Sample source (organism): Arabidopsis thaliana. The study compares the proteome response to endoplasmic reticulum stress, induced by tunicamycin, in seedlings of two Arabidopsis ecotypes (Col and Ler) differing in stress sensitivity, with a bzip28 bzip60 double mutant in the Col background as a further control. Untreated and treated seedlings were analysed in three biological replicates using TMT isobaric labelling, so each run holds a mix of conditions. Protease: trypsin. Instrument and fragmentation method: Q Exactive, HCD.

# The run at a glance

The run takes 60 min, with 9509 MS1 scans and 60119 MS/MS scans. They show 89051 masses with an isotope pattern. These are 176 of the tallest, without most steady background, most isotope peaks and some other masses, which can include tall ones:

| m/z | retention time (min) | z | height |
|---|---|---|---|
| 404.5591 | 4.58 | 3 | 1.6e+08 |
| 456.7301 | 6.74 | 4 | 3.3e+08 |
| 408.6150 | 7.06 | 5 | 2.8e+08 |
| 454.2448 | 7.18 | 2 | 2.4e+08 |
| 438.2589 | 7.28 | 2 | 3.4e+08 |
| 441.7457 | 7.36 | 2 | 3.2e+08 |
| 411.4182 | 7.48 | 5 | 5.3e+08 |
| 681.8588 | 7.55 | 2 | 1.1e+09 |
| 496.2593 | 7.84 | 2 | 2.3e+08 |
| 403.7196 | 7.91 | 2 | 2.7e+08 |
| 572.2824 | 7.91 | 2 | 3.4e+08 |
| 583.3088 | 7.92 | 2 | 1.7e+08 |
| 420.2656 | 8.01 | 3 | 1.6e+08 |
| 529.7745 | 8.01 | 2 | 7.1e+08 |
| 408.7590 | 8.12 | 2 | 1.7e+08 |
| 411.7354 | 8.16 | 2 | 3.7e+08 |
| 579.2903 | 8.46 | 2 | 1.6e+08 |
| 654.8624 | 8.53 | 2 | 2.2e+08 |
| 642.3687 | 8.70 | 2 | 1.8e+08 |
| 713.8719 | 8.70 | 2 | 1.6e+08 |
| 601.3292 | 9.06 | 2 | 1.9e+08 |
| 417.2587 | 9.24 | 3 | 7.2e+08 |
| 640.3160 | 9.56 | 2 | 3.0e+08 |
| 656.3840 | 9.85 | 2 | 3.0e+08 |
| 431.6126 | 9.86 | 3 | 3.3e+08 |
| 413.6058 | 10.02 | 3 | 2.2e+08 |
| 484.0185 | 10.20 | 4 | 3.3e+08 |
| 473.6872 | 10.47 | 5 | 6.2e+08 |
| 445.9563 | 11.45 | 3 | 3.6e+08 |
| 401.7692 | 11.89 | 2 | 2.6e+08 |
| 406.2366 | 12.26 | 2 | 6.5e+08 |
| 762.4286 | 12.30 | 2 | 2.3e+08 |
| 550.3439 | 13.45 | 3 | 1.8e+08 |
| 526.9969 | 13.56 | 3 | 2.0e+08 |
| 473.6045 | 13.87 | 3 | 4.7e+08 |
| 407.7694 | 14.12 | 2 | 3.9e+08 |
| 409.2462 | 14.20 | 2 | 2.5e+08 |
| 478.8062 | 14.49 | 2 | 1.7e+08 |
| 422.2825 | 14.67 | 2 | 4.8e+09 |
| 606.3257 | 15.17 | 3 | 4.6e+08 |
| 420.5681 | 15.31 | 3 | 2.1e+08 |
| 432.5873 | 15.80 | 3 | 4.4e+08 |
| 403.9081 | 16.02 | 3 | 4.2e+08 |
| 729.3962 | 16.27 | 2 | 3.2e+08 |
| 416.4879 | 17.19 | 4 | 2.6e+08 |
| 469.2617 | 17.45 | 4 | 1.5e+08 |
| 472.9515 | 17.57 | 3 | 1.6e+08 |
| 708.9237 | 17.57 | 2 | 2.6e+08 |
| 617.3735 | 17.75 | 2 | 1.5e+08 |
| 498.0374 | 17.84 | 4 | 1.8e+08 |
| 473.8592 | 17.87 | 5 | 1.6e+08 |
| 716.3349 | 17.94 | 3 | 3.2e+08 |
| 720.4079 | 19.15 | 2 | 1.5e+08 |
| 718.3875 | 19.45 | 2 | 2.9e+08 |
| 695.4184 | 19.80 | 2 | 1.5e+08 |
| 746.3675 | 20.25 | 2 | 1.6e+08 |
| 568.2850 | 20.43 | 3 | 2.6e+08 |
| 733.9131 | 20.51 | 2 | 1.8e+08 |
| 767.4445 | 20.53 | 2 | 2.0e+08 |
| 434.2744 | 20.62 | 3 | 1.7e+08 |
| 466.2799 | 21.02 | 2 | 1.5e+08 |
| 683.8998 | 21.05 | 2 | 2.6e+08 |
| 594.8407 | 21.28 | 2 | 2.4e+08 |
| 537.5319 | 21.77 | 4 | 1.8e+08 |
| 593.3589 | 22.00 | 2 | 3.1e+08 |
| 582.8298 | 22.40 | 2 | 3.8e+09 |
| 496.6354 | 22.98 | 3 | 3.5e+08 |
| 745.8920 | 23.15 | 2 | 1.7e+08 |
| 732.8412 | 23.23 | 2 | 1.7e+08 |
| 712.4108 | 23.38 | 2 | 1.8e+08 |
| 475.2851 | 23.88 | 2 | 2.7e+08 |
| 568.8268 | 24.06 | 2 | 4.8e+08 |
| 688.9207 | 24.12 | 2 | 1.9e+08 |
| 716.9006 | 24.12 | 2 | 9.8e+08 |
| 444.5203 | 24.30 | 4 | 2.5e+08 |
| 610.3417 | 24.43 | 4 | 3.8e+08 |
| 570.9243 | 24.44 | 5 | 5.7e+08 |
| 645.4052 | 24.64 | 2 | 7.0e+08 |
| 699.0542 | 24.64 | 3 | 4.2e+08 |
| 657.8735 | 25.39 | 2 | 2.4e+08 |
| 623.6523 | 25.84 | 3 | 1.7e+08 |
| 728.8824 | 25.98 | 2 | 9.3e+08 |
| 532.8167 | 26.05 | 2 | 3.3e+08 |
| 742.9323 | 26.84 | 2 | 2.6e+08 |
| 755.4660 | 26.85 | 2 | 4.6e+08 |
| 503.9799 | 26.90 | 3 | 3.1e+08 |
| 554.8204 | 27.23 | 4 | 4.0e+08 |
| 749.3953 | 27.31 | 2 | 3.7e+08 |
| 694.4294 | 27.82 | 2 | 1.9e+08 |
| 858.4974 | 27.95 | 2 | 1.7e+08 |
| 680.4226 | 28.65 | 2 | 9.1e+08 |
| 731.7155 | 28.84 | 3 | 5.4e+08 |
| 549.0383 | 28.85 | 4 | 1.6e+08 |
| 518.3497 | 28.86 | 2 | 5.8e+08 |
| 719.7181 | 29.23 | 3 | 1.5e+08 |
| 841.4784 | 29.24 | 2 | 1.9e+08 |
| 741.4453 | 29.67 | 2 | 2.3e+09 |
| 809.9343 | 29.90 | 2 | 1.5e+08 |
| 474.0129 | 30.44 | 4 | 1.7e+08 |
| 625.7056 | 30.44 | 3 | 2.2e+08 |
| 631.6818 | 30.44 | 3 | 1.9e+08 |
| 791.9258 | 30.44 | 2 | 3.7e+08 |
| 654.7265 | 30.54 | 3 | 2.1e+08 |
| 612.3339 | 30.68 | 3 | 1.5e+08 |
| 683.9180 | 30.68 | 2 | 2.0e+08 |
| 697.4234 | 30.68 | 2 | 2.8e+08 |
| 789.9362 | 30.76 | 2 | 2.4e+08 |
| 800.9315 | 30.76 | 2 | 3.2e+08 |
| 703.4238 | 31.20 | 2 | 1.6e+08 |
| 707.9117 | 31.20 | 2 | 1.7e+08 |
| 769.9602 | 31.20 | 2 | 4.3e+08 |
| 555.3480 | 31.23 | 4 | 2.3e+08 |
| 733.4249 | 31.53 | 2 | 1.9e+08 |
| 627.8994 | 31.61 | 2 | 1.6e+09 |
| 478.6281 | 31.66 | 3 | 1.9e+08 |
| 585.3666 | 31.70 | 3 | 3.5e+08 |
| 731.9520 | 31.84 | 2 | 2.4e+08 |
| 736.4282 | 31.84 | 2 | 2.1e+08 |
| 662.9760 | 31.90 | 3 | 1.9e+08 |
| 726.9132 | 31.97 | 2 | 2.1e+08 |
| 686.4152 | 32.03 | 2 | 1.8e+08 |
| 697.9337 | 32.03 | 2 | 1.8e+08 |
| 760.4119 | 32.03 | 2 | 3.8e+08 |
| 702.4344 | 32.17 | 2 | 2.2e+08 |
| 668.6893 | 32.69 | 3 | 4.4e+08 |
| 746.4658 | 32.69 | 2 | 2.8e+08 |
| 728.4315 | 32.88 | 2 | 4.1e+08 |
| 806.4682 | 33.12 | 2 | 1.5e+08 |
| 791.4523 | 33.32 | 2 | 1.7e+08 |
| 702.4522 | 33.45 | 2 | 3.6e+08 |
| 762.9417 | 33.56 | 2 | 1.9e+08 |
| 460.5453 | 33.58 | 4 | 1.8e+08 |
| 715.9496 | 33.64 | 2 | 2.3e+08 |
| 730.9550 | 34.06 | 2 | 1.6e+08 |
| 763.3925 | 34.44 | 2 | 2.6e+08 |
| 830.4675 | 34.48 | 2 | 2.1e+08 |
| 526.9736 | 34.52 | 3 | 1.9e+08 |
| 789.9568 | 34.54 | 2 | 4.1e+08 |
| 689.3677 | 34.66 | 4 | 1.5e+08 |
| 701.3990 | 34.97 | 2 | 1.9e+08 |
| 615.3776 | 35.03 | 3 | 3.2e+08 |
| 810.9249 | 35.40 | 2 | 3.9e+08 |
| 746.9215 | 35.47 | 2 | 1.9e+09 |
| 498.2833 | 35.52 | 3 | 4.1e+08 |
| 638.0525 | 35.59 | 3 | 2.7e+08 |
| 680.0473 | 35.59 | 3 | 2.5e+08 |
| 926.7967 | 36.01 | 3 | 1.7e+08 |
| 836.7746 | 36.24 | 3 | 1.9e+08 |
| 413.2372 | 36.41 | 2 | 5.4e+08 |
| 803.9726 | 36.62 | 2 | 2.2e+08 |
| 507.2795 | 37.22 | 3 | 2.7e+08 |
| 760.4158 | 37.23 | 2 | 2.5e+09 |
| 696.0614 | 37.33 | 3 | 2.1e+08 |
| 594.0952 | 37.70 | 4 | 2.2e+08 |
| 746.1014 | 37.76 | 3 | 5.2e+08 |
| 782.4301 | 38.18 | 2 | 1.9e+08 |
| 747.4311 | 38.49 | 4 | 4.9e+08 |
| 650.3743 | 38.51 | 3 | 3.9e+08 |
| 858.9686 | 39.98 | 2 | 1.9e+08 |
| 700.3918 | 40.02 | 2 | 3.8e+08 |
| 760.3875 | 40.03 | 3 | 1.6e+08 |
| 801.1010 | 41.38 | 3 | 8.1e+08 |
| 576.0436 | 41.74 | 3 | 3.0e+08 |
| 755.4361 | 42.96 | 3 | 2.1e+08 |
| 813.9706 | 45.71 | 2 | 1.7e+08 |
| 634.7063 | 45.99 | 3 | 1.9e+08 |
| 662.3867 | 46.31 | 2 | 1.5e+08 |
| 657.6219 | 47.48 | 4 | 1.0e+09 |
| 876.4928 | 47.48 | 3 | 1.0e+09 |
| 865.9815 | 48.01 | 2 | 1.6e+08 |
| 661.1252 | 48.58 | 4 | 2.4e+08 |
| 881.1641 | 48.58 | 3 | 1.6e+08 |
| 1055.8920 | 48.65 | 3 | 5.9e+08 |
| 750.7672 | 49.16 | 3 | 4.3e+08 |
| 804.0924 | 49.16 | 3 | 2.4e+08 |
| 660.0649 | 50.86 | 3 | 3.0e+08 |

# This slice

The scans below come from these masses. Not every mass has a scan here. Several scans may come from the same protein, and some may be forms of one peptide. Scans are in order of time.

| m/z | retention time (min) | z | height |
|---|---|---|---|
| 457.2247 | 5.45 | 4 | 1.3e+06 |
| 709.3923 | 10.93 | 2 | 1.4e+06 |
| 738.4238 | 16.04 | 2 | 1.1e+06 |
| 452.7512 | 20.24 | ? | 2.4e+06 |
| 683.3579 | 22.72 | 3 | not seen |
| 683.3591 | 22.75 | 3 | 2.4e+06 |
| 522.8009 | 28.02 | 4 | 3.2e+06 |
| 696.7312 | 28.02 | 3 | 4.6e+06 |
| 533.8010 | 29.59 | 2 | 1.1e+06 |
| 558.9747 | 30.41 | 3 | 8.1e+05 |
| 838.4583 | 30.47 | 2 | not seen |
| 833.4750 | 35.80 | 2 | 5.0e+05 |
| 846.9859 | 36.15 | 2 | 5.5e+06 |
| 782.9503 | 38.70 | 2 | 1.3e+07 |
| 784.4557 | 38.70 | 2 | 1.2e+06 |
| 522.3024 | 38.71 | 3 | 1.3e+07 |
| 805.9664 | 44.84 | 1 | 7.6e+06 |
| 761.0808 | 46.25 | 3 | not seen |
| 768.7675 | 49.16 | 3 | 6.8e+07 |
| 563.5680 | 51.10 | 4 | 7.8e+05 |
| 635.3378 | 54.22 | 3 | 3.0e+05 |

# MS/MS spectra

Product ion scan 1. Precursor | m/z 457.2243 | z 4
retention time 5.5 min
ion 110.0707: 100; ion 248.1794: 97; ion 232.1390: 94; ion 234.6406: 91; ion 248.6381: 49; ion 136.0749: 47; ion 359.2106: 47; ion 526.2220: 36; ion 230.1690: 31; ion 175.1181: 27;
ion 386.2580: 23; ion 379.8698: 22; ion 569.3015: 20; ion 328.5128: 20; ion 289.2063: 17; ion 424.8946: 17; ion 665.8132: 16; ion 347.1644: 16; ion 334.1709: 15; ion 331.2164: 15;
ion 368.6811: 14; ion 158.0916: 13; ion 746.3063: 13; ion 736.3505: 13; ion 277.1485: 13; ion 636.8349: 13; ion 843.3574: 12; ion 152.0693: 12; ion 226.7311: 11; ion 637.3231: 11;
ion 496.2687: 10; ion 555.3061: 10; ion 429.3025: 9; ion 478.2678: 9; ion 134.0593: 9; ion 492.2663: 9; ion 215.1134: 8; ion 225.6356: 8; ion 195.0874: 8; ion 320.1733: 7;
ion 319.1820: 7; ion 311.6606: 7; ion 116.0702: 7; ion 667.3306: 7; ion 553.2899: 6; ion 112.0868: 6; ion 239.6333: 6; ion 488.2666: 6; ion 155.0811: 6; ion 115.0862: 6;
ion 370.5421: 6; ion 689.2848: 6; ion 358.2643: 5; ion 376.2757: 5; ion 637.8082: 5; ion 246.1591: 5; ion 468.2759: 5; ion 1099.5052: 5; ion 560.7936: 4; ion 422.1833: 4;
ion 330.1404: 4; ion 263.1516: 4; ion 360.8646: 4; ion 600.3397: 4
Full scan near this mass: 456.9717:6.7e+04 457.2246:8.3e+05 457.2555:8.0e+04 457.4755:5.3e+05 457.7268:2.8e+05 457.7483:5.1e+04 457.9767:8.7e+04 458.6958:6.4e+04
Assignment: [TMT6plex]-SPSTLDMTPNGSYAR
Match probability: 0.25
Other contenders: none found
Protein: Telomere repeat-binding protein 3 (TRP3, Q9C7B1), if the peptide is right
Fragment ions: imm. Y at 136.07, y1-NH3+ at 158.09, y1+ at 175.12, y4-H2O++ at 239.63, y2+ at 246.16, y4++ at 248.64, y5++ at 277.15, a1+ at 289.21, y6++ at 334.17, a2+ at 386.26, int(NGSY) at 422.18, y4-H2O+ at 478.27, y4+ at 496.27, y5+ at 553.29, y6+ at 667.33

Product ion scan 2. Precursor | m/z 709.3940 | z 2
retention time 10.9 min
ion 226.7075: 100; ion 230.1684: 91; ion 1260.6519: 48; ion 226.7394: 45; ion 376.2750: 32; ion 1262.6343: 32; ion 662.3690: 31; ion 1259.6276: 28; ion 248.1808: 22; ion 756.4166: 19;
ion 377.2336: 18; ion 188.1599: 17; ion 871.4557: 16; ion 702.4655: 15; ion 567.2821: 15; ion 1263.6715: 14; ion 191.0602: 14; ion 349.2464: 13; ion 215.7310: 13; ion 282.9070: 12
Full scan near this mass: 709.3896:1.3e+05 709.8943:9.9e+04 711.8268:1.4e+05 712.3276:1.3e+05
Assignment: [TMT6plex]-FAVDEHNK[TMT6plex]
Match probability: 0.99
Other contenders: none found
Protein: Cysteine proteinase inhibitor 6 (CYS6, Q8H0X6) (or a close relative)
Fragment ions: whole tag at 230.17, a1+ at 349.25, y1+ at 376.28, b1+ at 377.23, b4+ at 662.37, y4+ at 756.42

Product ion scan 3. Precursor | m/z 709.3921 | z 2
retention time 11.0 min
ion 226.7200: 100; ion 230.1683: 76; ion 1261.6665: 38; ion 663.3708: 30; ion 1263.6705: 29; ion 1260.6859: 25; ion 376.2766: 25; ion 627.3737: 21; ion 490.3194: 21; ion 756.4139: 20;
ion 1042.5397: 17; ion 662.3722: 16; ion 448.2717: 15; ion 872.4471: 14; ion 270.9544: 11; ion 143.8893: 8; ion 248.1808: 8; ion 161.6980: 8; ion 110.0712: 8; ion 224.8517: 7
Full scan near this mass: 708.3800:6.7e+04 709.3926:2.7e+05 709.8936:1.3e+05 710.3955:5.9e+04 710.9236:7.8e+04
Same precursor as scan 2 and at about the same time. Shared peaks include scan 2's b4+, y1+ and y4+.
Assignment: [TMT6plex]-FAVDEHNK[TMT6plex]
Match probability: 0.99
Other contenders: none found
Protein: Cysteine proteinase inhibitor 6 (CYS6, Q8H0X6) (or a close relative)
Fragment ions: imm. H at 110.07, whole tag at 230.17, y1+ at 376.28, b2+ at 448.27, y2+ at 490.32, y3+ at 627.37, b4+ at 662.37, y4+ at 756.41, b7+ at 1042.54

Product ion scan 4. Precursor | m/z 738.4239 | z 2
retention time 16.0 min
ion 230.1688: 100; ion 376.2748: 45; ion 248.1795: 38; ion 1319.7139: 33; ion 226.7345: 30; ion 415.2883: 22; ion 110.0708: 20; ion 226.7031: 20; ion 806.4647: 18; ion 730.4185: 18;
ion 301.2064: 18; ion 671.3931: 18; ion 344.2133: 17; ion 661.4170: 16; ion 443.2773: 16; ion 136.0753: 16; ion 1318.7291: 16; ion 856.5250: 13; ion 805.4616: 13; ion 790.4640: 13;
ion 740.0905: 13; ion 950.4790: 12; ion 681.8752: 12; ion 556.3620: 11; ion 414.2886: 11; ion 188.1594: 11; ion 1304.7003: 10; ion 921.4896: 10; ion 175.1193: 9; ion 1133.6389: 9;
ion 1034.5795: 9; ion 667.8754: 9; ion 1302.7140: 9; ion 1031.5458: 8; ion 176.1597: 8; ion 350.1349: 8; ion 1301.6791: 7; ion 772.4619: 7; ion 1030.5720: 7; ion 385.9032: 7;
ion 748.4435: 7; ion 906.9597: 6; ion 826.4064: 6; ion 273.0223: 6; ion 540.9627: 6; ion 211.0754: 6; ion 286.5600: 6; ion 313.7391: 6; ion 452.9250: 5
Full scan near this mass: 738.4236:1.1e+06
Assignment: [TMT6plex]-NVIDGSGVEK[TMT6plex]
Match probability: 0.99
Other contenders: none found
Protein: Putative zinc transporter At3g08650 (At3g08650, Q9C9Z1)
Fragment ions: whole tag at 230.17, b1+ at 344.21, y1+ at 376.27, a2+ at 415.29, b2+ at 443.28, b3+ at 556.36, y4+ at 661.42, b4+ at 671.39, y5-H2O+ at 730.42, y5+ at 748.44, y6+ at 805.46

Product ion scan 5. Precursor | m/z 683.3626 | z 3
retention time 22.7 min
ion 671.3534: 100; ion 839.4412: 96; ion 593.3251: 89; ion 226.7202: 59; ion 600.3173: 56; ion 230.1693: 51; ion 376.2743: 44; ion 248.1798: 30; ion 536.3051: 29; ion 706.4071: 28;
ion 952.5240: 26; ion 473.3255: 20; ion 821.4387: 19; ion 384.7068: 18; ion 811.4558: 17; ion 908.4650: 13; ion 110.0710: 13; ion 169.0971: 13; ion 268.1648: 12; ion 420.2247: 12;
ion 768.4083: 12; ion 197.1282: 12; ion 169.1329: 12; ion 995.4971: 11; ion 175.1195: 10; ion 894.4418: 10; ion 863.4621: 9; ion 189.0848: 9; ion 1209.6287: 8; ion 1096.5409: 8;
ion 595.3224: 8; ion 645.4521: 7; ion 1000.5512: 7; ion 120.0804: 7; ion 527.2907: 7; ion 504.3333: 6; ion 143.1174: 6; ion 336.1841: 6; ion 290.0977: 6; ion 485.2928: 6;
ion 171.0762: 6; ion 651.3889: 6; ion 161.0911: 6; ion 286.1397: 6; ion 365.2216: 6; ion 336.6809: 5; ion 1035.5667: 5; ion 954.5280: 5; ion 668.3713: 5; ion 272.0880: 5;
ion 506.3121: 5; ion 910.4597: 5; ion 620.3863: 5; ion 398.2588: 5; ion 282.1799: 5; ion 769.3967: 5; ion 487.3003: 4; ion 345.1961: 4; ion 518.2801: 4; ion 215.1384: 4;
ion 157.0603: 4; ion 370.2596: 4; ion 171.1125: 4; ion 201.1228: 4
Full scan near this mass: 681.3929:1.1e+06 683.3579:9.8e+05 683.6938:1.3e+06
Assignment: [TMT6plex]-PASDAPAITSSDLGC[Carbamidomethyl]K[TMT6plex]
Match probability: 0.99
Other contenders: none found
Protein: Cysteine proteinase inhibitor 6 (CYS6, Q8H0X6)
Fragment ions: int(LG-CO) at 143.12, int(TS-CO) at 161.09, int(AP) at 169.10, int(TS-H2O) at 171.08, int(LG) at 171.11, int(TS) at 189.08, int(IT-H2O) at 197.13, int(IT) at 215.14, whole tag at 230.17, int(SSD-H2O) at 272.09, int(PAI) at 282.18, int(DLG) at 286.14, int(SSD) at 290.10, y4-NH3++ at 345.20, a2+ at 370.26, y1+ at 376.27, b2+ at 398.26, b3+ at 485.29, y2+ at 536.31, y3+ at 593.33, b4+ at 600.32, b5+ at 671.35, y4+ at 706.41, b6+ at 768.41, a7+ at 811.46, y5+ at 821.44, b7+ at 839.44, y6+ at 908.47, b8+ at 952.52, y7+ at 995.50, b9-H2O+ at 1035.57, y8+ at 1096.54, y9+ at 1209.63

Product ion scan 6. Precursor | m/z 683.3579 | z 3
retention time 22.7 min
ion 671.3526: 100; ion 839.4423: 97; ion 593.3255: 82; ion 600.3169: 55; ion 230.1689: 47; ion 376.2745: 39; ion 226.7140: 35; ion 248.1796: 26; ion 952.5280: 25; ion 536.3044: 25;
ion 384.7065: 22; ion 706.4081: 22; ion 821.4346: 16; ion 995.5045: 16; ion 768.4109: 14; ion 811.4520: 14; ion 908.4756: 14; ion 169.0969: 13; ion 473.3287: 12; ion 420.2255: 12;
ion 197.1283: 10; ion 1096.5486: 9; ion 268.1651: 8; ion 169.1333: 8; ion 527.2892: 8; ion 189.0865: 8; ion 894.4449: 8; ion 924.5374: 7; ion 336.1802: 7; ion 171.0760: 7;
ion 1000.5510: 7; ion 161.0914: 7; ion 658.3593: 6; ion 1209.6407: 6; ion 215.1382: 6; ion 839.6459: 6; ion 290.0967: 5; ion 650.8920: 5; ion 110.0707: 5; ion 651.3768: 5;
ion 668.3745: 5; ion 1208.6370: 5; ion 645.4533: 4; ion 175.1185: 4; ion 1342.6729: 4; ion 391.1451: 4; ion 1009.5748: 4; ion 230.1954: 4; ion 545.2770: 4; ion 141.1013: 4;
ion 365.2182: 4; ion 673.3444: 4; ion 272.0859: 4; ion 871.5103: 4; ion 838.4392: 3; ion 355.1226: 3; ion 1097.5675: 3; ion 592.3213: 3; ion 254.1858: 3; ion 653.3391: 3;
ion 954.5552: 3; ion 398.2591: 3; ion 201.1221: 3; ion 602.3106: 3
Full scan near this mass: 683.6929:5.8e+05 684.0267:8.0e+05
Same precursor as scan 5 and at about the same time. Shared peaks include scan 5's y2+, y3+, y4+, y5+, y6+, y7+, y8+ and y9+.
Assignment: [TMT6plex]-PASDAPAITSSDLGC[Carbamidomethyl]K[TMT6plex]
Match probability: 0.99
Other contenders: none found
Protein: Cysteine proteinase inhibitor 6 (CYS6, Q8H0X6)
Fragment ions: int(AP-CO) at 141.10, int(TS-CO) at 161.09, int(AP) at 169.10, int(TS-H2O) at 171.08, int(TS) at 189.09, int(IT-H2O) at 197.13, int(IT) at 215.14, whole tag at 230.17, int(SSD-H2O) at 272.09, int(SSD) at 290.10, y1+ at 376.27, int(TSSD) at 391.15, b2+ at 398.26, y2+ at 536.30, y3+ at 593.33, b4+ at 600.32, b5-H2O+ at 653.34, b5+ at 671.35, y4+ at 706.41, b6+ at 768.41, a7+ at 811.45, y5+ at 821.43, b7+ at 839.44, y6+ at 908.48, a8+ at 924.54, b8+ at 952.53, y7+ at 995.50, y8+ at 1096.55, y8+ iso1 at 1097.57, y9+ at 1209.64, b12+ at 1342.67

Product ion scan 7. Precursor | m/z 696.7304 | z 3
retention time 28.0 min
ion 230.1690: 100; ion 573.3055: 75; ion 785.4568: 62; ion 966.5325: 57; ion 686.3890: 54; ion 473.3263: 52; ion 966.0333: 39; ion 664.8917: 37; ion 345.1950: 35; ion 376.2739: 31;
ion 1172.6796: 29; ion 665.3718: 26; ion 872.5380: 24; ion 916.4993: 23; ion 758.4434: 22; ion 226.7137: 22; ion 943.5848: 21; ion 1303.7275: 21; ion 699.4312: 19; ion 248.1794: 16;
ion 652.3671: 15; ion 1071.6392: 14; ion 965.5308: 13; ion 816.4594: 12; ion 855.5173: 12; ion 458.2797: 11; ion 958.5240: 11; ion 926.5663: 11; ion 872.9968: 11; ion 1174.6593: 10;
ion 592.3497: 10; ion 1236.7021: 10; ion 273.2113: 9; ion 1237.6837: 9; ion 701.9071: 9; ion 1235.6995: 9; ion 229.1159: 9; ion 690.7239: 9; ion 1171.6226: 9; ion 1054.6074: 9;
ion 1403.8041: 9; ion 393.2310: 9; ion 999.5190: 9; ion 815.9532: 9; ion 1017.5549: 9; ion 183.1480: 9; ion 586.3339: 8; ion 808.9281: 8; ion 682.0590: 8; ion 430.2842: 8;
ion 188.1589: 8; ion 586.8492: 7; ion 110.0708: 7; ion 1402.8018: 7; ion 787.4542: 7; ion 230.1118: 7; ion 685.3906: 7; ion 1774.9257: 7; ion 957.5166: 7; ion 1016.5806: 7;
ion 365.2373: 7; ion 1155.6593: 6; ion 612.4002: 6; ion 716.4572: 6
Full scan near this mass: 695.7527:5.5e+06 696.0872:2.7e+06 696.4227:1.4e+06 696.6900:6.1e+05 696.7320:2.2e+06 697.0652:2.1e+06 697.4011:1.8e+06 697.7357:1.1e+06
Assignment: [TMT6plex]-DIDLVMTQAGVSRPK[TMT6plex]
Match probability: 0.99
Other contenders: none found
Protein: Nascent polypeptide-associated complex subunit alpha-like protein 4 (At4g10480, Q9SZY1)
Fragment ions: int(ID) at 229.12, int(TQ) at 230.11, whole tag at 230.17, b1+ at 345.20, y1+ at 376.27, a2+ at 430.28, b2+ at 458.28, y2+ at 473.33, b3+ at 573.31, y9++ at 586.85, y3-NH3+ at 612.40, y10++ at 652.37, b4+ at 686.39, prec-H2O+++ at 690.72, y4-NH3+ at 699.43, y11++ at 701.91, y4+ at 716.46, y12++ at 758.44, b5+ at 785.46, y13++ at 815.95, y13++ iso1 at 816.46, y6-NH3+ at 855.52, y6+ at 872.54, b6+ at 916.50, y7-NH3+ at 926.57, y7+ at 943.58, y8-NH3+ at 1054.61, y8+ at 1071.64, y9-NH3+ at 1155.66, y9+ at 1172.68, y10+ at 1303.73, y11+ at 1402.80, y11+ iso1 at 1403.80

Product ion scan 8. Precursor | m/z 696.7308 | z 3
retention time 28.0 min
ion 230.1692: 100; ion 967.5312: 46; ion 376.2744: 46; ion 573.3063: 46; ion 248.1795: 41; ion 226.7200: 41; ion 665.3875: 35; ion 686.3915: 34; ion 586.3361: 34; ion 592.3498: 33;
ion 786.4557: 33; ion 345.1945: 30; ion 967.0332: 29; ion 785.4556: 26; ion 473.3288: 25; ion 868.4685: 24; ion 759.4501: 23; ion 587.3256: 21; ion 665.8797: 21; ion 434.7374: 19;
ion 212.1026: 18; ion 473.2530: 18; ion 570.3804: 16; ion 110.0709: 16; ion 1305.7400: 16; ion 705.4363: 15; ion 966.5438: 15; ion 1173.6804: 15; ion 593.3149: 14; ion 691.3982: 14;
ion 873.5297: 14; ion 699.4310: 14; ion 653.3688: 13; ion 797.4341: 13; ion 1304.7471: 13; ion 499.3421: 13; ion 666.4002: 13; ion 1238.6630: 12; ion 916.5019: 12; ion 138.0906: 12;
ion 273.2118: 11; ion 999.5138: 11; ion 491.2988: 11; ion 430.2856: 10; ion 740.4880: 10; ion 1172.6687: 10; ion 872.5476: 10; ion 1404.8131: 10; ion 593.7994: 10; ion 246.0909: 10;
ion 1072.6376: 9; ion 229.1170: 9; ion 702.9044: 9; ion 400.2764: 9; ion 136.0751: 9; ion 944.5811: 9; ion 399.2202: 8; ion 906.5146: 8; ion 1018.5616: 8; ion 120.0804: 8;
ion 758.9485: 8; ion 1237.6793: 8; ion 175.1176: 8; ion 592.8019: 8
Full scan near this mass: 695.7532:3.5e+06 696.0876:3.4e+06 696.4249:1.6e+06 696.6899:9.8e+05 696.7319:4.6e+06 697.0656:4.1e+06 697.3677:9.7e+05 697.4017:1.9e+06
Same precursor as scan 7 and at about the same time. Recurring here: that scan's b3+, b4+, b5+, b6+, y1+, y2+, y6+ and y9+.
Assignment: [TMT6plex]-DIDLVMTQAGVSRPK[TMT6plex]
Match probability: 0.99
Other contenders: none found
Protein: Nascent polypeptide-associated complex subunit alpha-like protein 4 (At4g10480, Q9SZY1)
Fragment ions: whole tag at 230.17, b1+ at 345.19, y1+ at 376.27, a2+ at 430.29, y2+ at 473.33, b3+ at 573.31, b4+ at 686.39, y4-NH3+ at 699.43, b5+ at 785.46, y6+ at 872.55, b6+ at 916.50, y9+ at 1172.67
Probable second peptide in the scan: [TMT6plex]-QDLPNAMNAAEITDK[TMT6plex] [z=3] - b2+ at 473.25, y2+ at 491.30, b3+ at 586.34, y3+ at 592.35, y4+ at 705.44, b5+ at 797.43, b6+ at 868.47, b7+ at 999.51

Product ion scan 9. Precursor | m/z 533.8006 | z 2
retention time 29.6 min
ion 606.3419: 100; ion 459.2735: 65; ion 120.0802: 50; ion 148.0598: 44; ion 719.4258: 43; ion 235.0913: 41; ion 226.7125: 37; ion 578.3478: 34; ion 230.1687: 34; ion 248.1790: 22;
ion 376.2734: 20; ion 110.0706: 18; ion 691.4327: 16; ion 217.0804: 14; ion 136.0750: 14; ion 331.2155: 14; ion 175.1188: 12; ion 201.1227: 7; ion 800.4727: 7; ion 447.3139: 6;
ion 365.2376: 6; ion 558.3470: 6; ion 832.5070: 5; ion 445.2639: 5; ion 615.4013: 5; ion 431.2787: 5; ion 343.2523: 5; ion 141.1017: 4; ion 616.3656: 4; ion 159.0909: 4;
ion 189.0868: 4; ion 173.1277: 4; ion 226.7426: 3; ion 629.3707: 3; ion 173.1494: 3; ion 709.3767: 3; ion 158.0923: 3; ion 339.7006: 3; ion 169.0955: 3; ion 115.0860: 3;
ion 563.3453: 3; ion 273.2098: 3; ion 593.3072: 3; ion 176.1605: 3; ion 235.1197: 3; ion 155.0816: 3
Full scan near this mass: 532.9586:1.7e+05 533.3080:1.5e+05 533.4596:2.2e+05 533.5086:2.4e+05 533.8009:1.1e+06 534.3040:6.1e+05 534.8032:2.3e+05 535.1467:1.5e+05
Assignment: [TMT6plex]-TQFIISE
Match probability: 0.99
Other contenders: none found
Protein: Large ribosomal subunit protein uL16c (rpl16, P56793)
Fragment ions: imm. F at 120.08, y1+ at 148.06, int(IS-CO) at 173.13, int(IS) at 201.12, y2-H2O+ at 217.08, whole tag at 230.17, y2+ at 235.09, b1+ at 331.22, a2+ at 431.28, b2+ at 459.27, a3+ at 578.35, b3+ at 606.34, a4+ at 691.43, b4+ at 719.43, b5+ at 832.51

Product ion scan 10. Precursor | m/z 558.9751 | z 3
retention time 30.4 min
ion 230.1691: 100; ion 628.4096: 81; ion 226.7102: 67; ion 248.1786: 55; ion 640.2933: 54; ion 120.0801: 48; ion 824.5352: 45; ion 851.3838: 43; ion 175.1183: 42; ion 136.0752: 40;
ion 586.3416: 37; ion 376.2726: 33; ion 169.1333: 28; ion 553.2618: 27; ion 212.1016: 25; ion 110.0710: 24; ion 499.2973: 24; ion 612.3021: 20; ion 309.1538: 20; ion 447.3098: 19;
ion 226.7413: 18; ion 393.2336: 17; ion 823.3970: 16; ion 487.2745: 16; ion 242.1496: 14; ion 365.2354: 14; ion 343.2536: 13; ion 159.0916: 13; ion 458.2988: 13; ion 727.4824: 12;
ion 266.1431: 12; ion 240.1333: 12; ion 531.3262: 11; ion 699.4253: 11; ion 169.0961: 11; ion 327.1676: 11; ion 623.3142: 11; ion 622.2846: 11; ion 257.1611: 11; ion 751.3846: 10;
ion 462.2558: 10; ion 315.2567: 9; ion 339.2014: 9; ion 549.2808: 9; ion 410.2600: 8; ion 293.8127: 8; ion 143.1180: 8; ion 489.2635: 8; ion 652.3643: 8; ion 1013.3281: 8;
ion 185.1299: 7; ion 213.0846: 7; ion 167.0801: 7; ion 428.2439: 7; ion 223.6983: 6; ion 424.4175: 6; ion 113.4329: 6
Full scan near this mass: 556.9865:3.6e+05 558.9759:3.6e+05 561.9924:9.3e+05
Assignment: [TMT6plex]-YC[Carbamidomethyl]SPNPVGLAIVR
Match probability: 0.98
Other contenders: none found
Protein: Protein LURP1 (LURP1, Q9ZQR8)
Fragment ions: imm. Y at 136.08, y1+ at 175.12, whole tag at 230.17, int(GLA) at 242.15, y2-NH3+ at 257.16, int(PNP) at 309.15, a1+ at 365.24, b1+ at 393.23, y4+ at 458.30, b2+ at 553.26, a3+ at 612.30, b3-H2O+ at 622.28, y6+ at 628.41, b3+ at 640.29, y7+ at 727.48, a5+ at 823.40, y8+ at 824.54, b5+ at 851.38

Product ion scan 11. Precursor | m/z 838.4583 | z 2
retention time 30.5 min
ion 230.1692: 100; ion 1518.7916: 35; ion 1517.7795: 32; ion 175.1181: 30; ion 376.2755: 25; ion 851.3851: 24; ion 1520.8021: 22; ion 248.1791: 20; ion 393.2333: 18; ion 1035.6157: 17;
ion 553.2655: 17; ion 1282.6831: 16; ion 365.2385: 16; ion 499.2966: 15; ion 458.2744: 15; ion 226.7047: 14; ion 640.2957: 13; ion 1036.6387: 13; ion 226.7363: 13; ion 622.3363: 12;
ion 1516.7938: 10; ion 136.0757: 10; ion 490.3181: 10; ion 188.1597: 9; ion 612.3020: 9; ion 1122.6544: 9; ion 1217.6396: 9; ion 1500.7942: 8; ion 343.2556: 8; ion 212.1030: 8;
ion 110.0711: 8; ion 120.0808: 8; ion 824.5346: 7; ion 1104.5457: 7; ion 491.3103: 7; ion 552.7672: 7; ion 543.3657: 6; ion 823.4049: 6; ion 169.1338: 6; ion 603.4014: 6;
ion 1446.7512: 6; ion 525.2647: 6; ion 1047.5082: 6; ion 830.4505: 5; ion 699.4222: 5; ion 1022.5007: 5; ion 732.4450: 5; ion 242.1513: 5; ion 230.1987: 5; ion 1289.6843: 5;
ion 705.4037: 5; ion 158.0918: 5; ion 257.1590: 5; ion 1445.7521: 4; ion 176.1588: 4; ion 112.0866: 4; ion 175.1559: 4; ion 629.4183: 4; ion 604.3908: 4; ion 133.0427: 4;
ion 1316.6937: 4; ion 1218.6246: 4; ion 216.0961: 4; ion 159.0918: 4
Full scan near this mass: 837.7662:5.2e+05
Assignment: [TMT6plex]-YC[Carbamidomethyl]SPNPVGLAIVR as its M+1 isotope
Match probability: 0.99
Other contenders: none found
Protein: Protein LURP1 (LURP1, Q9ZQR8)
Fragment ions: imm. R-NH3 at 112.09, imm. C(cam) at 133.04, imm. Y at 136.08, y1-NH3+ at 158.09, y1+ at 175.12, whole tag at 230.17, int(GLA) at 242.15, y2-NH3+ at 257.16, a1+ at 365.24, b1+ at 393.23, a2+ at 525.26, b2+ at 553.27, a3+ at 612.30, b3+ at 640.30, a5+ at 823.40, y8+ at 824.53, b5+ at 851.39, y10+ at 1035.62, b7+ at 1047.51, b8+ at 1104.55, y11+ at 1122.65, b9+ at 1217.64, b9+ iso1 at 1218.62, y12+ at 1282.68, b12+ at 1500.79

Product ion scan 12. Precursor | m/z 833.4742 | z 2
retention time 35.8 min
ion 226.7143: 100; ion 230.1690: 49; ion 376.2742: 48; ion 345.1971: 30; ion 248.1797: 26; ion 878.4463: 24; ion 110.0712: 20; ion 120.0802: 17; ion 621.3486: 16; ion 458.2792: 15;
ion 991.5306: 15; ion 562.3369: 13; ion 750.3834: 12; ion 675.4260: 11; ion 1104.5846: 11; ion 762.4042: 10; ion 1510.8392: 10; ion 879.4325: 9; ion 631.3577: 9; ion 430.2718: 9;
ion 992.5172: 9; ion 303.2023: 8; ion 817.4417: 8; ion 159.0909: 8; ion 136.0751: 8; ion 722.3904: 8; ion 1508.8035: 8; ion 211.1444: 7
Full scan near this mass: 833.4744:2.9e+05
Assignment: unidentified

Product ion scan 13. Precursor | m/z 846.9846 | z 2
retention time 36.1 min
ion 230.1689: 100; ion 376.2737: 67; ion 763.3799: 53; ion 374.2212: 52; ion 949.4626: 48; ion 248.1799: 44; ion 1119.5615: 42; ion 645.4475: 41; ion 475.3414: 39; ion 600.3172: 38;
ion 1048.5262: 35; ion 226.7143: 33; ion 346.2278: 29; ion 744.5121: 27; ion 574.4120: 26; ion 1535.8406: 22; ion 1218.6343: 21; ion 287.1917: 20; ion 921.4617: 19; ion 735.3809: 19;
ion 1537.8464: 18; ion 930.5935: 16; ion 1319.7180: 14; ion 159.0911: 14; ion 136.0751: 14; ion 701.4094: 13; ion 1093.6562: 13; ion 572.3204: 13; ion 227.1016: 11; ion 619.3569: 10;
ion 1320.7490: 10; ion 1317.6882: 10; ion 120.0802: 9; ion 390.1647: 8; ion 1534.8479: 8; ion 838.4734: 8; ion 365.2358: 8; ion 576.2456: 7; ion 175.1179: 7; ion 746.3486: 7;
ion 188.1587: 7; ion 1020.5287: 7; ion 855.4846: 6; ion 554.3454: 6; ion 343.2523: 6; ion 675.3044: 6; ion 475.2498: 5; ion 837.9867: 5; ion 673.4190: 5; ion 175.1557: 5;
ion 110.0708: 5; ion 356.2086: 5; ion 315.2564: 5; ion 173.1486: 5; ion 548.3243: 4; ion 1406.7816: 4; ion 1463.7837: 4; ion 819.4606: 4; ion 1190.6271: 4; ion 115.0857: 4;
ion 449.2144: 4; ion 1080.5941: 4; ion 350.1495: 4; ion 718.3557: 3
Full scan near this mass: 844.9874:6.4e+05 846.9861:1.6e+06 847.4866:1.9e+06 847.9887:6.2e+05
Assignment: [TMT6plex]-GSPEYWVAVVK[TMT6plex]
Match probability: 0.99
Other contenders: none found
Protein: Large ribosomal subunit protein uL16c (rpl16, P56793)
Fragment ions: imm. Y at 136.08, imm. W at 159.09, int(PE) at 227.10, whole tag at 230.17, b1+ at 287.19, a2+ at 346.23, int(YW) at 350.15, b2-H2O+ at 356.21, b2+ at 374.22, y1+ at 376.27, int(PEY) at 390.16, int(YWV) at 449.21, y2+ at 475.34, a4+ at 572.32, y3+ at 574.41, int(PEYW) at 576.25, b4+ at 600.32, y4+ at 645.45, int(PEYWV) at 675.30, a5+ at 735.38, y5+ at 744.51, int(PEYWVA) at 746.35, b5+ at 763.38, prec-H2O++ at 837.99, prec-NH3++ at 838.47, a6+ at 921.46, y6+ at 930.59, b6+ at 949.46, a7+ at 1020.53, b7+ at 1048.53, y7+ at 1093.66, b8+ at 1119.56, a9+ at 1190.63, b9+ at 1218.63, b10+ at 1317.69, y10+ at 1406.78

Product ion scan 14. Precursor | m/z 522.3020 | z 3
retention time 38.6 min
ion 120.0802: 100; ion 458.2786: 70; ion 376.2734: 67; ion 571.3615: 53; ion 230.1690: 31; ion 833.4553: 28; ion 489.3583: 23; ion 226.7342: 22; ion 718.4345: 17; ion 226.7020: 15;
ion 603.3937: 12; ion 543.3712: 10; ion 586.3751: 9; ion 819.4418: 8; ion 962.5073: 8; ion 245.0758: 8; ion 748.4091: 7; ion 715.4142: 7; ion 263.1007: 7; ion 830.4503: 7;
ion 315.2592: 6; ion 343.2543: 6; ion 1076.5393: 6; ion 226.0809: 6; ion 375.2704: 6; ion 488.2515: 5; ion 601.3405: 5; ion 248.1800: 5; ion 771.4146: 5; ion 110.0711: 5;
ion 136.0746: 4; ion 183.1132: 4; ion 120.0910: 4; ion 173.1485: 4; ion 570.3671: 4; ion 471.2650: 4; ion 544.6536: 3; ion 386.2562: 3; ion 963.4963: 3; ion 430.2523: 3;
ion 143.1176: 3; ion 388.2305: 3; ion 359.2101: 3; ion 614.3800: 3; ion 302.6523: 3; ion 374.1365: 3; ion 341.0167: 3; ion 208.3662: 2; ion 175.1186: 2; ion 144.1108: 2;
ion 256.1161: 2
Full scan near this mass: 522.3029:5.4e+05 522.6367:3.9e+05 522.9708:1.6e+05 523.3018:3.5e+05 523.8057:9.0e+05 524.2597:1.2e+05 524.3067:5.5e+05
Assignment: [TMT6plex]-IDIFDENLK[TMT6plex]
Match probability: 0.99
Other contenders: none found
Protein: Peptide deformylase 1B, chloroplastic/mitochondrial (PDF1B, Q9FUZ2)
Fragment ions: imm. F at 120.08, whole tag at 230.17, int(DE) at 245.08, int(FD) at 263.10, a1+ at 315.26, b1+ at 343.25, y1+ at 376.27, b2+ at 458.28, y2+ at 489.36, a3+ at 543.37, b3+ at 571.36, y3-NH3+ at 586.38, y3+ at 603.39, y4-NH3+ at 715.41, b4+ at 718.43, y5-NH3+ at 830.45, b5+ at 833.46, b6+ at 962.51, b6+ iso1 at 963.50, b7+ at 1076.54

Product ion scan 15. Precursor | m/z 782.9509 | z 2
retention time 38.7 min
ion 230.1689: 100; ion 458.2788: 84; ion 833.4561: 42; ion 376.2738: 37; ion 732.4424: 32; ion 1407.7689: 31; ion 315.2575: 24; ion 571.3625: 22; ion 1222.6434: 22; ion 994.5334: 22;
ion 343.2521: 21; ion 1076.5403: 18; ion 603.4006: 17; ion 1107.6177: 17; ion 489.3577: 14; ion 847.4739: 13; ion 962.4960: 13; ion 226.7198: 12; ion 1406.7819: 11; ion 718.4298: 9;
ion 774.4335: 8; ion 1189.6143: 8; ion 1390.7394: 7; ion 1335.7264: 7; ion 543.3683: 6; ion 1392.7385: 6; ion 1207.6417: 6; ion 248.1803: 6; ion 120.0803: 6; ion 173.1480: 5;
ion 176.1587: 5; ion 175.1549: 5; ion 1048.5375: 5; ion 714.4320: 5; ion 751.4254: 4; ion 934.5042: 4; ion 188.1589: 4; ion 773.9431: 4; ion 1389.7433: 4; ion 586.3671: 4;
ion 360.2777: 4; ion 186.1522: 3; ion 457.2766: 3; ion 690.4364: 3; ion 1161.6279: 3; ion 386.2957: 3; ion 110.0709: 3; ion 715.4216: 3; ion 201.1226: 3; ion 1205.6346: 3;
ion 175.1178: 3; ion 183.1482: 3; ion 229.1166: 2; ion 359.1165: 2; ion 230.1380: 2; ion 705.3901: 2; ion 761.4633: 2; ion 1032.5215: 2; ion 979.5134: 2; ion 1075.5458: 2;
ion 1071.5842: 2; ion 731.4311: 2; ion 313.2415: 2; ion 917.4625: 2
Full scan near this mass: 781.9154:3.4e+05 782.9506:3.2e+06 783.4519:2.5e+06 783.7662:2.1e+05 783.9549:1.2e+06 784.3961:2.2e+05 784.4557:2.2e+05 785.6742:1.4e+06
Same neutral mass as scan 14, in a different charge state and at about the same time. The peaks in common include scan 14's b3+, b4+, b5+, b6+, b7+, y1+, y2+ and y3+.
Assignment: [TMT6plex]-IDIFDENLK[TMT6plex]
Match probability: 0.99
Other contenders: none found
Protein: Peptide deformylase 1B, chloroplastic/mitochondrial (PDF1B, Q9FUZ2)
Fragment ions: imm. F at 120.08, int(DI-CO) at 201.12, int(DI) at 229.12, whole tag at 230.17, a1+ at 315.26, b1+ at 343.25, int(DEN) at 359.12, y1+ at 376.27, b2+ at 458.28, y2+ at 489.36, a3+ at 543.37, b3+ at 571.36, y3-NH3+ at 586.37, y3+ at 603.40, a4+ at 690.44, y4-H2O+ at 714.43, y4-NH3+ at 715.42, b4+ at 718.43, y4+ at 732.44, prec-H2O++ at 773.94, prec-NH3++ at 774.43, b5+ at 833.46, y5+ at 847.47, a6+ at 934.50, b6+ at 962.50, y6+ at 994.53, a7+ at 1048.54, b7+ at 1076.54, y7+ at 1107.62, a8+ at 1161.63, b8+ at 1189.61, y8+ at 1222.64

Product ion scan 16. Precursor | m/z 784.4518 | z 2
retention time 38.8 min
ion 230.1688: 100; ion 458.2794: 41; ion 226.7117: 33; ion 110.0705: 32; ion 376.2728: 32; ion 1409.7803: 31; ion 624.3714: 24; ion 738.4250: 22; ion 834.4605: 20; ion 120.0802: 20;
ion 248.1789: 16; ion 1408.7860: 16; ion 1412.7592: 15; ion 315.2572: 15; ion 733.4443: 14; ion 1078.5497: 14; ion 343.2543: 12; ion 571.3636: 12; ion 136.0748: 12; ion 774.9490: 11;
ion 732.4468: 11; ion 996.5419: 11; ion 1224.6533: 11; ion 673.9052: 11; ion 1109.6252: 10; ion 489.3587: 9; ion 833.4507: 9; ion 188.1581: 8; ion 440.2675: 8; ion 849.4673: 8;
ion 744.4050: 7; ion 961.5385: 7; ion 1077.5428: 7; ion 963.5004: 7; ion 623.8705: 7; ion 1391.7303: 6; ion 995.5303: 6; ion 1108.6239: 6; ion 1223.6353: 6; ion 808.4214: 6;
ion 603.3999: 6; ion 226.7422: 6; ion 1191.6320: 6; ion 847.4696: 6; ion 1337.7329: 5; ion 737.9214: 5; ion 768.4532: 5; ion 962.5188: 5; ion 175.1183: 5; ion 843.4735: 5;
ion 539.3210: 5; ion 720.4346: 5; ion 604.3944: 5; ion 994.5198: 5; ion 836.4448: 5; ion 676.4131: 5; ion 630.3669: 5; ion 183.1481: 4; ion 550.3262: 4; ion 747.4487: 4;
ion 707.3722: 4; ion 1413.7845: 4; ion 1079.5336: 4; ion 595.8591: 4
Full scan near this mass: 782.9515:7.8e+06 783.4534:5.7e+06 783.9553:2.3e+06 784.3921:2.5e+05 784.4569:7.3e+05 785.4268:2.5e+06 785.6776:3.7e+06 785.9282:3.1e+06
Assignment: [TMT6plex]-IDIFDENLK[TMT6plex] as its M+3 isotope
Match probability: 0.95
Other contenders: none found
Protein: Peptide deformylase 1B, chloroplastic/mitochondrial (PDF1B, Q9FUZ2)
Fragment ions: imm. F at 120.08, whole tag at 230.17, a1+ at 315.26, b1+ at 343.25, y1+ at 376.27, b2-H2O+ at 440.27, b2+ at 458.28, y2+ at 489.36, b3+ at 571.36, y3+ at 603.40, y3+ iso1 at 604.39, y4+ at 732.45, y4+ iso1 at 733.44, b5+ at 833.45, b5+ iso1 at 834.46, y5+ at 847.47, b6+ at 962.52, y6+ at 994.52, y6+ iso1 at 995.53, y6+ iso2 at 996.54

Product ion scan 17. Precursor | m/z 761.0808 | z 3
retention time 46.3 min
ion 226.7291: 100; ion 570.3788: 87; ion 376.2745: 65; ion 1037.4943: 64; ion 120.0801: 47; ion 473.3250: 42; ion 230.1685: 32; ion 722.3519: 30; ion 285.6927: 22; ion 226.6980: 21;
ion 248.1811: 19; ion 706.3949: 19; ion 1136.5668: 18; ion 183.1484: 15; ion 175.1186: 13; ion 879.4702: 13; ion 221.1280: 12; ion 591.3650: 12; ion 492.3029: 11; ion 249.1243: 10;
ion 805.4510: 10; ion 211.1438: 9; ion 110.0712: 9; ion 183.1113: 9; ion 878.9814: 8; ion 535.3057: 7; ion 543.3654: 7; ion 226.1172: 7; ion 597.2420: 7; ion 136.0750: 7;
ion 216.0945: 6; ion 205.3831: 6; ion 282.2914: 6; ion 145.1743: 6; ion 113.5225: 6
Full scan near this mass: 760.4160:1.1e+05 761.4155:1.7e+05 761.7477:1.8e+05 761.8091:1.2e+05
Assignment: [TMT6plex]-VYVDESDVVTFLDPPK[TMT6plex]
Match probability: 0.99
Other contenders: none found
Protein: non-specific serine/threonine protein kinase (AT9943_LOCUS5353, A0A7G2E5H7)
Fragment ions: imm. F at 120.08, imm. Y at 136.08, int(TF-CO) at 221.13, whole tag at 230.17, int(TF) at 249.12, y3++ at 285.69, y1+ at 376.27, y2+ at 473.33, b2+ at 492.30, y3+ at 570.38, b3+ at 591.37, b4+ at 706.39, b7+ at 1037.49, b8+ at 1136.57

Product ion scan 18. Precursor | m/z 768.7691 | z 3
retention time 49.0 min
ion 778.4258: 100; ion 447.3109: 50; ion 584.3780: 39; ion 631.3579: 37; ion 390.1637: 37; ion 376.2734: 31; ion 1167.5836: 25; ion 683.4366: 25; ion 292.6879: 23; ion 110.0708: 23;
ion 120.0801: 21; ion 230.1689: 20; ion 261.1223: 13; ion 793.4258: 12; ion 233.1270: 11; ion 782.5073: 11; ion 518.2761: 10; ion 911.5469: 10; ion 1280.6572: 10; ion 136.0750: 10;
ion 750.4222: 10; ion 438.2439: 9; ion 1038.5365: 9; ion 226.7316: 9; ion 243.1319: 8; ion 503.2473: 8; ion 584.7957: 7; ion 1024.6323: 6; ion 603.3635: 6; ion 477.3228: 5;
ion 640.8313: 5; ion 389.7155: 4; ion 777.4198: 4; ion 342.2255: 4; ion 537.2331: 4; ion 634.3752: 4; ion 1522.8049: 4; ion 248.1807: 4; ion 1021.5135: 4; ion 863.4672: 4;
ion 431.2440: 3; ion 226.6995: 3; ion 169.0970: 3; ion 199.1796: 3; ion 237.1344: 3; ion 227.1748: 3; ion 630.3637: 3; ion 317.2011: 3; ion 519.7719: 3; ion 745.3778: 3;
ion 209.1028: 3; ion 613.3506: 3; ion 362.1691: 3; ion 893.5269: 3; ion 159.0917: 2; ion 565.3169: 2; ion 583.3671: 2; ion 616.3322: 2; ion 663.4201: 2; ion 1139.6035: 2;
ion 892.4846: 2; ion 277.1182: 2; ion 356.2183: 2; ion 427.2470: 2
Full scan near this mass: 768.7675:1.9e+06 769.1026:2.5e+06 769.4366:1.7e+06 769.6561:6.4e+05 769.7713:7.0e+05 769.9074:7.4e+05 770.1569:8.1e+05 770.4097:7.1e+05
Assignment: [TMT6plex]-SNSLFPYELLEVVHAK[TMT6plex]
Match probability: 0.99
Other contenders: none found
Protein: Cysteine proteinase inhibitor 6 (CYS6, Q8H0X6)
Fragment ions: imm. H at 110.07, imm. F at 120.08, imm. Y at 136.08, int(LL-CO) at 199.18, int(HA) at 209.10, int(LL) at 227.17, whole tag at 230.17, int(PY-CO) at 233.13, int(VH) at 237.13, int(EL) at 243.13, int(PY) at 261.12, y3++ at 292.69, b1+ at 317.20, y4++ at 342.23, int(ELL) at 356.22, y1+ at 376.27, int(PYE) at 390.16, b2+ at 431.24, y2+ at 447.31, int(PYEL) at 503.25, b3+ at 518.28, int(FPYE) at 537.23, a4+ at 603.36, b4-H2O+ at 613.35, int(PYELL) at 616.33, b4+ at 631.36, y4+ at 683.44, int(PYELLE) at 745.38, a5+ at 750.42, b5+ at 778.43, y5+ at 782.51, y6+ at 911.55, b7-NH3+ at 1021.51, y7+ at 1024.63, b7+ at 1038.54, a8+ at 1139.60, b8+ at 1167.58, b9+ at 1280.66, b11+ at 1522.80

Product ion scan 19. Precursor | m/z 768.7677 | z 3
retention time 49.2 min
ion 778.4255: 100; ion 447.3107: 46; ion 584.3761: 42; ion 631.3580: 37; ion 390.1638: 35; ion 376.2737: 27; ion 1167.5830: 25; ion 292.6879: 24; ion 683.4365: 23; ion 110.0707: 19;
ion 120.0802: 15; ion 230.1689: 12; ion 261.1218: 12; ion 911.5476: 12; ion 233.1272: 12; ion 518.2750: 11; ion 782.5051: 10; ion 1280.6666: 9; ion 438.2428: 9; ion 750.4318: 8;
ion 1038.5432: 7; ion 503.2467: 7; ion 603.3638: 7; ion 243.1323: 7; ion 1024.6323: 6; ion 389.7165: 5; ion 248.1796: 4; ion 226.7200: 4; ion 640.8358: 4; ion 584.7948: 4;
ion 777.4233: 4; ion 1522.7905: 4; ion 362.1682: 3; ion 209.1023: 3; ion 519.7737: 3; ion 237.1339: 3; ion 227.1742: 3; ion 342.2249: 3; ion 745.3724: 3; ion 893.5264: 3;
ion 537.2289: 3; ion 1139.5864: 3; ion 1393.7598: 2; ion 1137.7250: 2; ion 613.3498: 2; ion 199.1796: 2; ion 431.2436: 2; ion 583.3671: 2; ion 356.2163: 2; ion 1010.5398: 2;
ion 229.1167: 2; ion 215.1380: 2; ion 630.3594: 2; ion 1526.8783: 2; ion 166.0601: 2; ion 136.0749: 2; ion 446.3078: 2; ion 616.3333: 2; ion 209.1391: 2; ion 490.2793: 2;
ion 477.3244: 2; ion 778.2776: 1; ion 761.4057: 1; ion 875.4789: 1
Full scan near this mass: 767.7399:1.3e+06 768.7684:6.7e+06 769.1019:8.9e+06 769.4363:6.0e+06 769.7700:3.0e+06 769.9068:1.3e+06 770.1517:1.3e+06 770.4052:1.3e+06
Same precursor as scan 18 and at about the same time. Shared peaks include that scan's y1+, y2+, y3++, y4+, y4++, y5+, y6+ and y7+.
Assignment: [TMT6plex]-SNSLFPYELLEVVHAK[TMT6plex]
Match probability: 0.99
Other contenders: none found
Protein: Cysteine proteinase inhibitor 6 (CYS6, Q8H0X6)
Fragment ions: imm. H at 110.07, imm. F at 120.08, imm. Y at 136.07, int(LL-CO) at 199.18, int(HA) at 209.10, int(VH-CO) at 209.14, int(EL-CO) at 215.14, int(LL) at 227.17, int(EV) at 229.12, whole tag at 230.17, int(PY-CO) at 233.13, int(VH) at 237.13, int(EL) at 243.13, int(PY) at 261.12, y3++ at 292.69, y4++ at 342.22, int(ELL) at 356.22, y1+ at 376.27, int(PYE) at 390.16, b2+ at 431.24, y2+ at 447.31, a3+ at 490.28, int(PYEL) at 503.25, b3+ at 518.28, int(FPYE) at 537.23, a4+ at 603.36, b4-H2O+ at 613.35, int(PYELL) at 616.33, b4+ at 631.36, y4+ at 683.44, int(PYELLE) at 745.37, a5+ at 750.43, b5-NH3+ at 761.41, b5+ at 778.43, y5+ at 782.51, b6+ at 875.48, y6+ at 911.55, a7+ at 1010.54, y7+ at 1024.63, b7+ at 1038.54, y8+ at 1137.73, a8+ at 1139.59, b8+ at 1167.58, b9+ at 1280.67, b10+ at 1393.76, b11+ at 1522.79, y11+ at 1526.88

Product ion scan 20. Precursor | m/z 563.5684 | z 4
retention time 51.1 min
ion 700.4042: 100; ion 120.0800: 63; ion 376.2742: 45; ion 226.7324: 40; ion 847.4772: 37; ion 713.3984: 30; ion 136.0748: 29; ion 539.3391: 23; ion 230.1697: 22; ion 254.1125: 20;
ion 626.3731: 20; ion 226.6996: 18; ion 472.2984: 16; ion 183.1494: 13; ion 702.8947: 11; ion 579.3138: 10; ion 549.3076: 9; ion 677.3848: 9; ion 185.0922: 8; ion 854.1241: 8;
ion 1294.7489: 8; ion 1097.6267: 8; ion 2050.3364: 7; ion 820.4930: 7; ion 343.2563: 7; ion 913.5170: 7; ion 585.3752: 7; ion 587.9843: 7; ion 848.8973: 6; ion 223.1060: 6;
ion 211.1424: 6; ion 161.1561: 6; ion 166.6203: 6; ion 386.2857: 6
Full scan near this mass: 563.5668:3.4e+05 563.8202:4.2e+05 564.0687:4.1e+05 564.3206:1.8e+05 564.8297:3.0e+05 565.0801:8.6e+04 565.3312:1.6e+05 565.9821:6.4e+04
Assignment: [TMT6plex]-LEIDFPPLPSSISSYK[TMT6plex]
Match probability: 0.99
Other contenders: none found
Protein: non-specific serine/threonine protein kinase (AT9943_LOCUS5353, A0A7G2E5H7)
Fragment ions: imm. F at 120.08, imm. Y at 136.07, int(PL-CO) at 183.15, int(PS) at 185.09, int(PL) at 211.14, whole tag at 230.17, b1+ at 343.26, y1+ at 376.27, b2+ at 472.30, y2+ at 539.34, y8++ at 549.31, int(PPLPSS) at 579.31, b3+ at 585.38, y3+ at 626.37, b4+ at 700.40, y11++ at 702.89, y4+ at 713.40, b5+ at 847.48, y6+ at 913.52, y8+ at 1097.63

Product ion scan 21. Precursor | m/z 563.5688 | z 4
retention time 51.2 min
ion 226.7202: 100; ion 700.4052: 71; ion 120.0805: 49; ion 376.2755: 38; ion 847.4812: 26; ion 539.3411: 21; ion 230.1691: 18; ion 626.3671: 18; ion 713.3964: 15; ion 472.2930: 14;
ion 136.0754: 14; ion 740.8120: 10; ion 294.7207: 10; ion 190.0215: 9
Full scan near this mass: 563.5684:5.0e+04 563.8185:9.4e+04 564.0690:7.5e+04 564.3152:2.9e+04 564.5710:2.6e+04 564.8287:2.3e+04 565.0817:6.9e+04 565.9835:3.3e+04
Same precursor as scan 20 and at about the same time. The peaks in common include that scan's b2+, b4+, b5+, y1+, y2+, y3+ and y4+.
Assignment: [TMT6plex]-LEIDFPPLPSSISSYK[TMT6plex]
Match probability: 0.90
Other contenders: none found
Protein: non-specific serine/threonine protein kinase (AT9943_LOCUS5353, A0A7G2E5H7)
Fragment ions: imm. F at 120.08, imm. Y at 136.08, whole tag at 230.17, y1+ at 376.28, b2+ at 472.29, y2+ at 539.34, y3+ at 626.37, b4+ at 700.41, y4+ at 713.40, b5+ at 847.48

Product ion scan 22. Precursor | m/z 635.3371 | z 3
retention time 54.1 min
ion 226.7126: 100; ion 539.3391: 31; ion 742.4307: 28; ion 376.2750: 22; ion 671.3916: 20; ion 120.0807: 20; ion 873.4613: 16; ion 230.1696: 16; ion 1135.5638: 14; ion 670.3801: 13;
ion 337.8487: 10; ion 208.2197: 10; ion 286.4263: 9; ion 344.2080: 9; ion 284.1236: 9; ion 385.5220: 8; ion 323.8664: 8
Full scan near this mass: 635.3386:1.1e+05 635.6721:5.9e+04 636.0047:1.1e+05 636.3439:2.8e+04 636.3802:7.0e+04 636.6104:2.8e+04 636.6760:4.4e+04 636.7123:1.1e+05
Assignment: [TMT6plex]-NLVDAMFDVMYK[TMT6plex]
Match probability: 0.99
Other contenders: none found
Protein: Peptide deformylase 1B, chloroplastic/mitochondrial (PDF1B, Q9FUZ2)
Fragment ions: imm. F at 120.08, whole tag at 230.17, b1+ at 344.21, y1+ at 376.28, y2+ at 539.34, y3+ at 670.38, b4+ at 671.39, b5+ at 742.43, b6+ at 873.46, b8+ at 1135.56

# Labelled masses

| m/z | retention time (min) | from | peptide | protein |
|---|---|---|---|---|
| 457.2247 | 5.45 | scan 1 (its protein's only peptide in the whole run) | [TMT6plex]-SPSTLDMTPNGSYAR (only a guess) | TRP3, if the peptide is right (rests on one peptide) |
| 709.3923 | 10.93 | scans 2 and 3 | [TMT6plex]-FAVDEHNK[TMT6plex] | CYS6 (or a close relative) |
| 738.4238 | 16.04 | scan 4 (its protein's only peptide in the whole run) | [TMT6plex]-NVIDGSGVEK[TMT6plex] | At3g08650 (rests on one peptide) |
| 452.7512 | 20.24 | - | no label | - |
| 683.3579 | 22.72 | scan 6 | [TMT6plex]-PASDAPAITSSDLGC[Carbamidomethyl]K[TMT6plex] | CYS6 |
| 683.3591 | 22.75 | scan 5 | [TMT6plex]-PASDAPAITSSDLGC[Carbamidomethyl]K[TMT6plex] | CYS6 |
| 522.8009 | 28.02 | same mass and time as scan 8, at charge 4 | [TMT6plex]-DIDLVMTQAGVSRPK[TMT6plex] | At4g10480 |
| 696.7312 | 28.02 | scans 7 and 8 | [TMT6plex]-DIDLVMTQAGVSRPK[TMT6plex] | At4g10480 |
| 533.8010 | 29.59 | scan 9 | [TMT6plex]-TQFIISE | rpl16 |
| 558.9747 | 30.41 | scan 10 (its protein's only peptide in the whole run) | [TMT6plex]-YC[Carbamidomethyl]SPNPVGLAIVR | LURP1 (rests on one peptide) |
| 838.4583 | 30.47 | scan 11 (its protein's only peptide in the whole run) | [TMT6plex]-YC[Carbamidomethyl]SPNPVGLAIVR as its M+1 isotope | LURP1 (rests on one peptide) |
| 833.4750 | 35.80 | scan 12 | no label | - |
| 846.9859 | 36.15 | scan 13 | [TMT6plex]-GSPEYWVAVVK[TMT6plex] | rpl16 |
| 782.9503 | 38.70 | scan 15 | [TMT6plex]-IDIFDENLK[TMT6plex] | PDF1B |
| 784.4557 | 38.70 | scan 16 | [TMT6plex]-IDIFDENLK[TMT6plex] as its M+3 isotope | PDF1B |
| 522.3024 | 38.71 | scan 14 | [TMT6plex]-IDIFDENLK[TMT6plex] | PDF1B |
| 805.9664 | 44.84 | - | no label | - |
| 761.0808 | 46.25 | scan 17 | [TMT6plex]-VYVDESDVVTFLDPPK[TMT6plex] | non-specific serine/threonine protein kinase (A0A7G2E5H7) |
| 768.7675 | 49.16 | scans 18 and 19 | [TMT6plex]-SNSLFPYELLEVVHAK[TMT6plex] | CYS6 |
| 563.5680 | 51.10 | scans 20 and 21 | [TMT6plex]-LEIDFPPLPSSISSYK[TMT6plex] | non-specific serine/threonine protein kinase (A0A7G2E5H7) |
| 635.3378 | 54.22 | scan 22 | [TMT6plex]-NLVDAMFDVMYK[TMT6plex] | PDF1B |

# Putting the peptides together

- Scans 2, 3, 5, 6, 18 and 19: 3 peptides of Cysteine proteinase inhibitor 6 (CYS6, Q8H0X6). These scans cover residues 58-65, 124-139 and 172-187 of its 234 residues. 1 of the peptides could also come from a close relative.
- Scans 9 and 13: 2 peptides of Large ribosomal subunit protein uL16c (rpl16, P56793). These scans cover residues 88-98 and 129-135 of its 135 residues.
- Scans 14, 15, 16 and 22: 2 peptides of Peptide deformylase 1B, chloroplastic/mitochondrial (PDF1B, Q9FUZ2). These scans cover residues 98-118 of its 273 residues.
- Scans 17, 20 and 21: 2 peptides of non-specific serine/threonine protein kinase (AT9943_LOCUS5353, A0A7G2E5H7). These scans cover residues 77-92 and 1963-1978 of its 2180 residues.